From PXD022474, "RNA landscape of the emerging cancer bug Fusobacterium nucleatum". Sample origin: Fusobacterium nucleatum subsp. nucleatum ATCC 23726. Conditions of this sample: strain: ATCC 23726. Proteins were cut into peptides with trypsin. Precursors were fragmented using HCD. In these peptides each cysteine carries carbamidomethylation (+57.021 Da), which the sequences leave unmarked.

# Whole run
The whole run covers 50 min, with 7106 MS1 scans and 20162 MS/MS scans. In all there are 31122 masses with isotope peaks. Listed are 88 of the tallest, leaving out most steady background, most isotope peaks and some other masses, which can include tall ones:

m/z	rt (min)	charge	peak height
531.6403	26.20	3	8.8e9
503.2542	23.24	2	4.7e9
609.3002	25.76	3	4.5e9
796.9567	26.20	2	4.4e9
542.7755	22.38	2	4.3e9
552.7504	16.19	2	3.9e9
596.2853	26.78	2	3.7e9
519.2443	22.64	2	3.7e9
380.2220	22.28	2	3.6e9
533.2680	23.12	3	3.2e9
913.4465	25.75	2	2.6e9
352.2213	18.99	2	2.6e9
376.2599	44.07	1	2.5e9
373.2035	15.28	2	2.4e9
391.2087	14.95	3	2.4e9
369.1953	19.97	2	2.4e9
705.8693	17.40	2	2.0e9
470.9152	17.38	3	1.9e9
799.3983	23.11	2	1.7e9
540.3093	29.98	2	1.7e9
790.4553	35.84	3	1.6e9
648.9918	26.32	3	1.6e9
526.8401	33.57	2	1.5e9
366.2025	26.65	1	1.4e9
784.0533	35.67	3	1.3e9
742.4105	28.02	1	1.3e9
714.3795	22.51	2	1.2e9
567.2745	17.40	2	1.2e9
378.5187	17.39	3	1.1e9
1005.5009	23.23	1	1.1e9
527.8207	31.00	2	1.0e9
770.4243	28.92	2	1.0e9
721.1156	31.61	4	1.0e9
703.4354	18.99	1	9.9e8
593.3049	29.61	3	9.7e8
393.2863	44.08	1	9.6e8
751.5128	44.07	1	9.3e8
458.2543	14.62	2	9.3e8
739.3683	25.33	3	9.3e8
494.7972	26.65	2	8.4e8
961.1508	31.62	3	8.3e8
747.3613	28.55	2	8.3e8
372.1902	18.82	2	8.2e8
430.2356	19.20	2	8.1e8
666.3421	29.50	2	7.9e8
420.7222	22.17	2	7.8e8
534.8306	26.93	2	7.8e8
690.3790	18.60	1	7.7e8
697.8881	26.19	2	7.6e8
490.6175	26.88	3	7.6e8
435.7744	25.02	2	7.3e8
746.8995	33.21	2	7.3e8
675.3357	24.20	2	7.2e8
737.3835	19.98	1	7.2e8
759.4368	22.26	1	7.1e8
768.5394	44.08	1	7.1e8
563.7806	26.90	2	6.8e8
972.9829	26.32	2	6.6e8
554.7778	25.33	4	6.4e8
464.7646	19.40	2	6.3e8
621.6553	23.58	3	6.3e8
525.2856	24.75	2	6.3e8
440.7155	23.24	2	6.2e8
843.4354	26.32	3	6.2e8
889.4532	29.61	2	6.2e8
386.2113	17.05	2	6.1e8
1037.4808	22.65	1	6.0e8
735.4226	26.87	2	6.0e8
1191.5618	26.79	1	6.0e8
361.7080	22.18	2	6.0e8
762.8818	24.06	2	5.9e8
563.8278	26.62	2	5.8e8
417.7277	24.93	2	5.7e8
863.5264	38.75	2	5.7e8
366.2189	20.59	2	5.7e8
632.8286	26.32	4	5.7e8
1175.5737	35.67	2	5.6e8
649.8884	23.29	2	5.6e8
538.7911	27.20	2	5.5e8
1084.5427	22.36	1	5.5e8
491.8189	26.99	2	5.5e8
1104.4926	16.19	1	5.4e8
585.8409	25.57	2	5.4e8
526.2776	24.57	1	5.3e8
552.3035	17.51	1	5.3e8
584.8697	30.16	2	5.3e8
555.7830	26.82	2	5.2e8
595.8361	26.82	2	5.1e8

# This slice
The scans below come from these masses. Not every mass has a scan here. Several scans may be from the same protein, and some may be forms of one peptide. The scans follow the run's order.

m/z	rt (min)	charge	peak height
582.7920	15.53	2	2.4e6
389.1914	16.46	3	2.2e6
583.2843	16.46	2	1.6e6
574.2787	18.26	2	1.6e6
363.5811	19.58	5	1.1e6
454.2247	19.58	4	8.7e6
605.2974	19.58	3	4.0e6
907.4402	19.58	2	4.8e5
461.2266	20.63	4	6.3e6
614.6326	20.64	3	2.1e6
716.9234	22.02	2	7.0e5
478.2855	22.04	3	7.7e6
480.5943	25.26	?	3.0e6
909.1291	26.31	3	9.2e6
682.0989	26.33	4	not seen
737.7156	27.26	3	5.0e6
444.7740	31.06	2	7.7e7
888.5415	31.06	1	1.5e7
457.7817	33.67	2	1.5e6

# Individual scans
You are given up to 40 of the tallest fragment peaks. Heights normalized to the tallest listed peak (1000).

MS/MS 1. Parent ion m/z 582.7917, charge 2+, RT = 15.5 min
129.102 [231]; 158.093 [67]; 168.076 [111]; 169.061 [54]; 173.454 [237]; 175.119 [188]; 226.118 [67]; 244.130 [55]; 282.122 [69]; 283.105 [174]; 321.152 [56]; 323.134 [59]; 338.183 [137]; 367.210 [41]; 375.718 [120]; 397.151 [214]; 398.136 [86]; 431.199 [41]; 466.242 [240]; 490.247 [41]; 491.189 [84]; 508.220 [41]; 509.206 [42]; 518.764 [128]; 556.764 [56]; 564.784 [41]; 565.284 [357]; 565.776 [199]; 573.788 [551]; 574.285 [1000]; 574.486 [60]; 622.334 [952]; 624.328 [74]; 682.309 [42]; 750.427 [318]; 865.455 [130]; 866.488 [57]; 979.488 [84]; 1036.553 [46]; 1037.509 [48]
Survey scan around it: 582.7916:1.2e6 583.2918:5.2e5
Peptide call: QGNDKGVQYR (prob. 0.99)
From: Multifunctional fusion protein (msrB, D5RDT2)
Ion assignments: 158.09 -> a2, 168.08 -> b2-H2O, 169.06 -> b2-NH3, 175.12 -> y1, 244.13 -> int. DK, 282.12 -> b3-H2O, 283.11 -> b3-NH3, 338.18 -> y2, 375.72 -> y6^2, 397.15 -> b4-H2O, 398.14 -> b4-NH3, 466.24 -> y3, 490.25 -> y8^2, 518.76 -> y9^2, 573.79 -> precursor-H2O^2, 574.29 -> precursor-NH3^2, 622.33 -> y5, 750.43 -> y6, 865.46 -> y7

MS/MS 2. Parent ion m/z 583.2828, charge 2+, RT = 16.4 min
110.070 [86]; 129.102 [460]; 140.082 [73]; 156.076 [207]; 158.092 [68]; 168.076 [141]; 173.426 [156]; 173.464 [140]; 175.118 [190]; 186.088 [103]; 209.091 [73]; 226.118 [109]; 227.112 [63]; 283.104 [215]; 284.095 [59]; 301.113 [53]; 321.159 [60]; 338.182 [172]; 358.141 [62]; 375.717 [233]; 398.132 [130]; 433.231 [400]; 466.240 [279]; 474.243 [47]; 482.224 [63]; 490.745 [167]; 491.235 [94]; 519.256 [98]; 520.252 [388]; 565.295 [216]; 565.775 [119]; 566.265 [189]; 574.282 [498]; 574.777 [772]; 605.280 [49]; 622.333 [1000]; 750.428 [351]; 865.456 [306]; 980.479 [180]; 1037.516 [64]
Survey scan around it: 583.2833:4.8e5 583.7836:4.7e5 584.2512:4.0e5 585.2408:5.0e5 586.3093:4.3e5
Against scan 1, this peptide measures about 0.98 Da heavier. Recurring here: scan 1's y1, y2, y3, y5, y6, y6^2 and y7. Shifted by that mass, divided by the ion's charge: scan 1's y8^2 to 490.75, y9^2 to 519.26.
Peptide call: QGN[Deamidated]DKGVQYR (prob. 0.99)
From: Multifunctional fusion protein (msrB, D5RDT2)
Ion assignments: 158.09 -> a2, 168.08 -> b2-H2O, 175.12 -> y1, 186.09 -> b2, 283.10 -> b3-H2O, 301.11 -> b3, 321.16 -> y2-NH3, 338.18 -> y2, 375.72 -> y6^2, 398.13 -> b4-H2O, 433.23 -> y7^2, 466.24 -> y3, 490.75 -> y8^2, 519.26 -> y9^2, 574.28 -> precursor-H2O^2, 574.78 -> precursor-NH3^2, 622.33 -> y5, 750.43 -> y6, 865.46 -> y7, 980.48 -> y8

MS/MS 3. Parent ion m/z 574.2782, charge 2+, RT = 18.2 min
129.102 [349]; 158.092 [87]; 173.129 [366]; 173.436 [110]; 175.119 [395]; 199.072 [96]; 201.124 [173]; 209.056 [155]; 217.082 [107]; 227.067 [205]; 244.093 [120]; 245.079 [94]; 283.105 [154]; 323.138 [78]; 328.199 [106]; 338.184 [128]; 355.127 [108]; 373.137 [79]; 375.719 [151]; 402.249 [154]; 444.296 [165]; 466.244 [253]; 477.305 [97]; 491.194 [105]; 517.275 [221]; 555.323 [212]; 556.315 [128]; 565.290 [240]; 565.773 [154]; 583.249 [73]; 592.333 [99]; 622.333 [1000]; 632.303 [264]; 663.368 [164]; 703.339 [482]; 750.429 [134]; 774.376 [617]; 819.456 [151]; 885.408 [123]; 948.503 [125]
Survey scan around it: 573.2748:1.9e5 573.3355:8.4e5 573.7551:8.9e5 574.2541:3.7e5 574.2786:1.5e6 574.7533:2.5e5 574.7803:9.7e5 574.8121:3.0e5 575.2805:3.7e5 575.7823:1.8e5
Against scan 1, this peptide measures about 17.03 Da lighter. The peaks in common include that scan's y1, y2, y3, y5, y6 and y6^2.
Peptide call: [Gln->pyro-Glu]-QGNDKGVQYR (prob. 0.99)
From: Multifunctional fusion protein (msrB, D5RDT2)
Ion assignments: 158.09 -> y1-NH3, 175.12 -> y1, 283.11 -> b3, 338.18 -> y2, 375.72 -> y6^2, 466.24 -> y3, 565.77 -> precursor-NH3^2, 583.25 -> b6, 622.33 -> y5, 750.43 -> y6

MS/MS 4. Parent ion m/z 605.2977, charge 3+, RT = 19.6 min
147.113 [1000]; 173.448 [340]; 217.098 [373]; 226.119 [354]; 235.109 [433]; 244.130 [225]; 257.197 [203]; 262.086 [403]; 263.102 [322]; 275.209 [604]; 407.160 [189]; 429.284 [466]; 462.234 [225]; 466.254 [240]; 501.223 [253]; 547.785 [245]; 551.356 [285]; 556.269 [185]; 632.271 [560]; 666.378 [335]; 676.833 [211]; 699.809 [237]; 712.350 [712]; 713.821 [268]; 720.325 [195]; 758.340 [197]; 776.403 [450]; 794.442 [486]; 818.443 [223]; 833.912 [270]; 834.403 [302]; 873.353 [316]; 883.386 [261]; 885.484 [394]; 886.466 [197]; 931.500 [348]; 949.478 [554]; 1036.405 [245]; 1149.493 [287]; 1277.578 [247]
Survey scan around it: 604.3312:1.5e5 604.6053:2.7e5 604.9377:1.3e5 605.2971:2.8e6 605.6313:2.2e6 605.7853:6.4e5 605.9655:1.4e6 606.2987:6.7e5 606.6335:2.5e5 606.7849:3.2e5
Peptide call: FDKAEEYHQDYLKK (prob. 0.99)
From: Multifunctional fusion protein (msrB, D5RDT2)
Ion assignments: 147.11 -> y1, 235.11 -> a2, 244.13 -> int. DK, 257.20 -> y2-H2O, 263.10 -> b2, 275.21 -> y2, 407.16 -> int. QDY, 462.23 -> b4, 466.25 -> y7^2, 547.79 -> y8^2, 551.36 -> y4, 632.27 -> b10^2, 666.38 -> y5, 676.83 -> y10^2, 712.35 -> y11^2, 720.33 -> b6, 776.40 -> y12^2, 794.44 -> y6, 833.91 -> y13^2, 834.40 -> b13^2, 883.39 -> b7, 931.50 -> y7

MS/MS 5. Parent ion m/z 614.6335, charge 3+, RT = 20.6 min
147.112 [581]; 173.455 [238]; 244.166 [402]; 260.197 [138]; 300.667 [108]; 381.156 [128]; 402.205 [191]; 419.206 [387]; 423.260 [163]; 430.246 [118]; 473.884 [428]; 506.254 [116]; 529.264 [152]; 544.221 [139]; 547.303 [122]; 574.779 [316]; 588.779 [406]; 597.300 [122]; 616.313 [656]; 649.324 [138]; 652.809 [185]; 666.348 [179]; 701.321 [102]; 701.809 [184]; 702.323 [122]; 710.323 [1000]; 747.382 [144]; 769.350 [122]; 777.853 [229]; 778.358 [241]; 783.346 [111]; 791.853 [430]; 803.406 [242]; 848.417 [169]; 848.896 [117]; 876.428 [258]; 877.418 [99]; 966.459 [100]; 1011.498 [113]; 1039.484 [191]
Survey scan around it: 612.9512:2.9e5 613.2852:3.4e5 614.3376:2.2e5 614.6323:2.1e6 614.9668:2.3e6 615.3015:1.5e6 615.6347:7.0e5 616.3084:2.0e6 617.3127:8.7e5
Peptide call: RFDKAEEYHQDYLK (prob. 0.99)
From: Multifunctional fusion protein (msrB, D5RDT2)
Ion assignments: 147.11 -> y1, 260.20 -> y2, 300.67 -> b5-H2O^2, 381.16 -> int. HQD, 402.21 -> y6^2, 419.21 -> b3, 423.26 -> y3, 544.22 -> int. YHQD, 547.30 -> b4, 588.78 -> b9^2, 649.32 -> y5-NH3, 652.81 -> b10^2, 666.35 -> y5, 701.32 -> b11-H2O^2, 701.81 -> b11-NH3^2, 710.32 -> b11^2, 747.38 -> b6, 783.35 -> b12-NH3^2, 791.85 -> b12^2, 803.41 -> y6, 876.43 -> b7, 966.46 -> y7, 1011.50 -> a8, 1039.48 -> b8

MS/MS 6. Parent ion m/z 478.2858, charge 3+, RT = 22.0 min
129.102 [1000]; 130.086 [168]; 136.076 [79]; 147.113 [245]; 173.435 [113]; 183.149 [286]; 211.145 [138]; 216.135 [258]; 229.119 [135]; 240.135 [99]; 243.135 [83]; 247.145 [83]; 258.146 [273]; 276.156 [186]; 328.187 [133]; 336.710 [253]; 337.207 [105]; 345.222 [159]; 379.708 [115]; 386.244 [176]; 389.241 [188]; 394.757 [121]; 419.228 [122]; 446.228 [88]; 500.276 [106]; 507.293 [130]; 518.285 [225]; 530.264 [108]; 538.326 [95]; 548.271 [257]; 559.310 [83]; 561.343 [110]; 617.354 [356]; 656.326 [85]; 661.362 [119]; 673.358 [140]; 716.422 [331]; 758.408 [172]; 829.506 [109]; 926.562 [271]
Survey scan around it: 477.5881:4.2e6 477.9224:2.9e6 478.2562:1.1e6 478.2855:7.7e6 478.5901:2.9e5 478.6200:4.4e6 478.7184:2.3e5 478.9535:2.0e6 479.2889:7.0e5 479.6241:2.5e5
Peptide call: KYSKPIVVEIEK (prob. 0.99)
From: Multifunctional fusion protein (msrB, D5RDT2)
Ion assignments: 129.10 -> y1-H2O, 130.09 -> y1-NH3, 136.08 -> Imm-Y, 147.11 -> y1, 258.15 -> y2-H2O, 276.16 -> y2, 328.19 -> int. VVE, 389.24 -> y3, 500.28 -> y4-H2O, 507.29 -> b4, 518.29 -> y4, 538.33 -> int. PIVVE, 617.35 -> y5, 716.42 -> y6, 829.51 -> y7, 926.56 -> y8

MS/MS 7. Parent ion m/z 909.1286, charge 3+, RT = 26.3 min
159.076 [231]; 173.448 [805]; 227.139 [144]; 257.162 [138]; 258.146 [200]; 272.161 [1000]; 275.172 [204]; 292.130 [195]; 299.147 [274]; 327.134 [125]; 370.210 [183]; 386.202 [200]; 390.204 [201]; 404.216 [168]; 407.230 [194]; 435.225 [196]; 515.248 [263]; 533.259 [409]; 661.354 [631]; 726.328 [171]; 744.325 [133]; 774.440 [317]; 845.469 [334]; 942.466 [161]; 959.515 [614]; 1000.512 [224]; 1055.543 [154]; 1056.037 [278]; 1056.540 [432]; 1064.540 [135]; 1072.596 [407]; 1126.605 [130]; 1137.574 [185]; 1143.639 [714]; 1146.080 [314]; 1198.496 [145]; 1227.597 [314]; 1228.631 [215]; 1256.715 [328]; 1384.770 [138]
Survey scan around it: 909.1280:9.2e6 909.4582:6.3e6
Peptide call: TGIYYQNEEDKQIALNAIKEEQK (prob. 0.99)
From: Multifunctional fusion protein (msrB, D5RDT2)
Ion assignments: 159.08 -> b2, 257.16 -> y2-H2O, 258.15 -> y2-NH3, 272.16 -> b3, 275.17 -> y2, 292.13 -> int. YQ, 327.13 -> int. YY, 370.21 -> int. ALNA, 386.20 -> y3-H2O, 404.22 -> y3, 407.23 -> a4, 435.23 -> b4, 515.25 -> y4-H2O, 533.26 -> y4, 661.35 -> y5, 726.33 -> b12-H2O^2, 774.44 -> y6, 845.47 -> y7, 959.52 -> y8, 1000.51 -> y17^2, 1055.54 -> y18-H2O^2, 1056.04 -> y18-NH3^2, 1056.54 -> y18-NH3^2 13C, 1064.54 -> y18^2, 1072.60 -> y9, 1126.61 -> y10-NH3, 1137.57 -> y19-NH3^2, 1143.64 -> y10, 1146.08 -> y19^2, 1227.60 -> y20^2, 1256.72 -> y11, 1384.77 -> y12

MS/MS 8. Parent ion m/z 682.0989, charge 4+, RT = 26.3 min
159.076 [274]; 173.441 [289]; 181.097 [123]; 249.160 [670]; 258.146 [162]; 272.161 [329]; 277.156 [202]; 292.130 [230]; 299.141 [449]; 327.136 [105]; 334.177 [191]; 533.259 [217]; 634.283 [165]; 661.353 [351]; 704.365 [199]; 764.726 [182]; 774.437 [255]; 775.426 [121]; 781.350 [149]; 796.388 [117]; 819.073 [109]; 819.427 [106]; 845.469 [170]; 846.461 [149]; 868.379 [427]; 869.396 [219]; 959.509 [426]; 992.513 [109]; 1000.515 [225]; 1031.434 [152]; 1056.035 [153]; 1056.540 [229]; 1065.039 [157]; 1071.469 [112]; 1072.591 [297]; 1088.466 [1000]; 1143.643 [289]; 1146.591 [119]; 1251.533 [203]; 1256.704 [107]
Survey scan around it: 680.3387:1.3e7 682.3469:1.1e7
Same neutral mass as scan 7, in a different charge state and at about the same time. The peaks in common include scan 7's y5, y6, y7, y8, y9, y10, y11 and y17^2.
Peptide call: TGIYYQNEEDKQIALNAIKEEQK (prob. 0.99)
From: Multifunctional fusion protein (msrB, D5RDT2)
Ion assignments: 159.08 -> b2, 258.15 -> y2-NH3, 272.16 -> b3, 334.18 -> int. GIY, 533.26 -> y4, 661.35 -> y5, 774.44 -> y6, 845.47 -> y7, 959.51 -> y8, 1000.52 -> y17^2, 1056.04 -> y18-NH3^2, 1056.54 -> y18-NH3^2 13C, 1072.59 -> y9, 1143.64 -> y10, 1256.70 -> y11

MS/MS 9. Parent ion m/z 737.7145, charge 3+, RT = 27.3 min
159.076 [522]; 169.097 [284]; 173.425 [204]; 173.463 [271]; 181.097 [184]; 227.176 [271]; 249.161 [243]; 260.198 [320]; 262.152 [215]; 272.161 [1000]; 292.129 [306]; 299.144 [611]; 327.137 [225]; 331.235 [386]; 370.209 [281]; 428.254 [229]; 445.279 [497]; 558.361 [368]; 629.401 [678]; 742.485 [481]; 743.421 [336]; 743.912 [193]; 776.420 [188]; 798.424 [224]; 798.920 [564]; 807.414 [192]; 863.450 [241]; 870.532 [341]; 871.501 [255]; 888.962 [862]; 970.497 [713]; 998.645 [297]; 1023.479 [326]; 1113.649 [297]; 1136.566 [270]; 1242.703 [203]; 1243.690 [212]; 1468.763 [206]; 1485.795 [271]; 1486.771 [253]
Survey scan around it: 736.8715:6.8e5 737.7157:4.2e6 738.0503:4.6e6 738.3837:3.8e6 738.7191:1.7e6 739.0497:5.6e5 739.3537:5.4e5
Relative to scan 7, the neutral mass is about 514.24 Da lighter. The peaks in common include that scan's b2 and b3. Moved by the same mass: scan 7's y6 to 260.20 (y2 here), y7 to 331.24 (y3 here), y8 to 445.28 (y4 here), y9 to 558.36 (y5 here), y10 to 629.40 (y6 here).
Peptide call: TGIYYQNEEDKQIALNAIK (prob. 0.99)
From: Multifunctional fusion protein (msrB, D5RDT2)
Ion assignments: 159.08 -> b2, 260.20 -> y2, 272.16 -> b3, 292.13 -> int. YQ, 327.14 -> int. YY, 331.24 -> y3, 370.21 -> int. ALNA, 428.25 -> y4-NH3, 445.28 -> y4, 558.36 -> y5, 629.40 -> y6, 742.49 -> y7, 798.42 -> y14-H2O^2, 798.92 -> y14-NH3^2, 870.53 -> y8, 888.96 -> y15^2, 970.50 -> y16^2, 998.65 -> y9, 1242.70 -> y11, 1468.76 -> y13-NH3, 1485.80 -> y13

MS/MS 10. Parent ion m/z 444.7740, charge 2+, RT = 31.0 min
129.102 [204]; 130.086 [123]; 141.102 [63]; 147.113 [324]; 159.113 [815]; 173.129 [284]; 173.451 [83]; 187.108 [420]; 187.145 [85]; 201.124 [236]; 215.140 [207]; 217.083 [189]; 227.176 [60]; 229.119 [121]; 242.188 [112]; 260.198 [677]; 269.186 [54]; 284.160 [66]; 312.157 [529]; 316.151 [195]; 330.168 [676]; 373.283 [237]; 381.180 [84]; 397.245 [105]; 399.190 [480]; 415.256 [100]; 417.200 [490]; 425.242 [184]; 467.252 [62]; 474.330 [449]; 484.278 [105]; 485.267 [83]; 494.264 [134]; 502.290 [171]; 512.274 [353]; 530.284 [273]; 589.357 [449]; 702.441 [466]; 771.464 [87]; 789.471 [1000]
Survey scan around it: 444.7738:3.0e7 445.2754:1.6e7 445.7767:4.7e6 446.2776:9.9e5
Peptide call: VSLDTLLK (prob. 0.99)
From: Multifunctional fusion protein (msrB, D5RDT2)
Ion assignments: 129.10 -> y1-H2O, 130.09 -> y1-NH3, 147.11 -> y1, 159.11 -> a2, 173.13 -> int. SL-CO, 187.11 -> b2, 187.15 -> int. TL-CO, 201.12 -> int. SL, 215.14 -> int. TL, 217.08 -> int. DT, 227.18 -> int. LL, 229.12 -> int. LD, 242.19 -> y2-H2O, 260.20 -> y2, 312.16 -> int. LDT-H2O, 316.15 -> int. SLD, 330.17 -> int. LDT, 373.28 -> y3, 417.20 -> int. SLDT, 474.33 -> y4, 589.36 -> y5, 702.44 -> y6, 771.46 -> y7-H2O, 789.47 -> y7

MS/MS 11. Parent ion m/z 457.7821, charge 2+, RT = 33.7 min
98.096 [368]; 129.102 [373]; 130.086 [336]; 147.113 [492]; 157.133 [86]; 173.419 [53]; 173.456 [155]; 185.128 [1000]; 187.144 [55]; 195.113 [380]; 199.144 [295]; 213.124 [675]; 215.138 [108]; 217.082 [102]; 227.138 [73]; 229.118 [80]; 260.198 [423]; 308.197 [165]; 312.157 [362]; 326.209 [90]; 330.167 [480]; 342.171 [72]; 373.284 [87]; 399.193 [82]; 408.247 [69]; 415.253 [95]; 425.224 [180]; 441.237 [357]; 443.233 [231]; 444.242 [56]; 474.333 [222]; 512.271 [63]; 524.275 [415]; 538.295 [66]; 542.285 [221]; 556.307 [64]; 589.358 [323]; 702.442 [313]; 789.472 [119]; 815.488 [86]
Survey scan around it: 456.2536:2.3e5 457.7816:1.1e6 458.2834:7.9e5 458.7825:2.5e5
Compared with scan 10, the neutral mass is about 26.02 Da heavier. Recurring here: that scan's y1, y2, y3, y4, y5, y6 and y7. Shifted by that mass: scan 10's b2 to 213.12.
Peptide call: [Delta:H(2)C(2)]-VSLDTLLK (prob. 0.90)
From: Multifunctional fusion protein (msrB, D5RDT2)
Ion assignments: 98.10 -> a1, 129.10 -> y1-H2O, 130.09 -> y1-NH3, 147.11 -> y1, 185.13 -> a2, 187.14 -> int. TL-CO, 195.11 -> b2-H2O, 213.12 -> b2, 215.14 -> int. TL, 217.08 -> int. DT, 229.12 -> int. LD, 260.20 -> y2, 308.20 -> b3-H2O, 312.16 -> int. LDT-H2O, 326.21 -> b3, 330.17 -> int. LDT, 373.28 -> y3, 441.24 -> b4, 474.33 -> y4, 524.28 -> b5-H2O, 542.29 -> b5, 589.36 -> y5, 702.44 -> y6, 789.47 -> y7

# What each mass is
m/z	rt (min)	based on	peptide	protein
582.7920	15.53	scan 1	QGNDKGVQYR	msrB
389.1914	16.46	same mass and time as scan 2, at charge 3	QGN[Deamidated]DKGVQYR	msrB
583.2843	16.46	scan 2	QGN[Deamidated]DKGVQYR	msrB
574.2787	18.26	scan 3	[Gln->pyro-Glu]-QGNDKGVQYR	msrB
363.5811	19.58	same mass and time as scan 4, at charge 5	FDKAEEYHQDYLKK	msrB
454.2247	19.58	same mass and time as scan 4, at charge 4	FDKAEEYHQDYLKK	msrB
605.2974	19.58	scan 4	FDKAEEYHQDYLKK	msrB
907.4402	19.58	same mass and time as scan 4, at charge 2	FDKAEEYHQDYLKK	msrB
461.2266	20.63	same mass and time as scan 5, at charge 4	RFDKAEEYHQDYLK	msrB
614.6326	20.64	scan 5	RFDKAEEYHQDYLK	msrB
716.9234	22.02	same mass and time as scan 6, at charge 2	KYSKPIVVEIEK	msrB
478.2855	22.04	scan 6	KYSKPIVVEIEK	msrB
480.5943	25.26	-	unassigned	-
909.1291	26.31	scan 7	TGIYYQNEEDKQIALNAIKEEQK	msrB
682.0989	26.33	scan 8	TGIYYQNEEDKQIALNAIKEEQK	msrB
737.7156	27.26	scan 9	TGIYYQNEEDKQIALNAIK	msrB
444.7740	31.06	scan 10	VSLDTLLK	msrB
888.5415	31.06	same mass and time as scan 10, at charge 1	VSLDTLLK	msrB
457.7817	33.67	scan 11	[Delta:H(2)C(2)]-VSLDTLLK	msrB

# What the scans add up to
- Scans 1, 2, 3, 4, 5, 6, 7, 8, 9, 10 and 11: 7 peptides of Multifunctional fusion protein (msrB, D5RDT2). These scans cover residues 245-252, 266-310 and 313-327 of its 494 residues.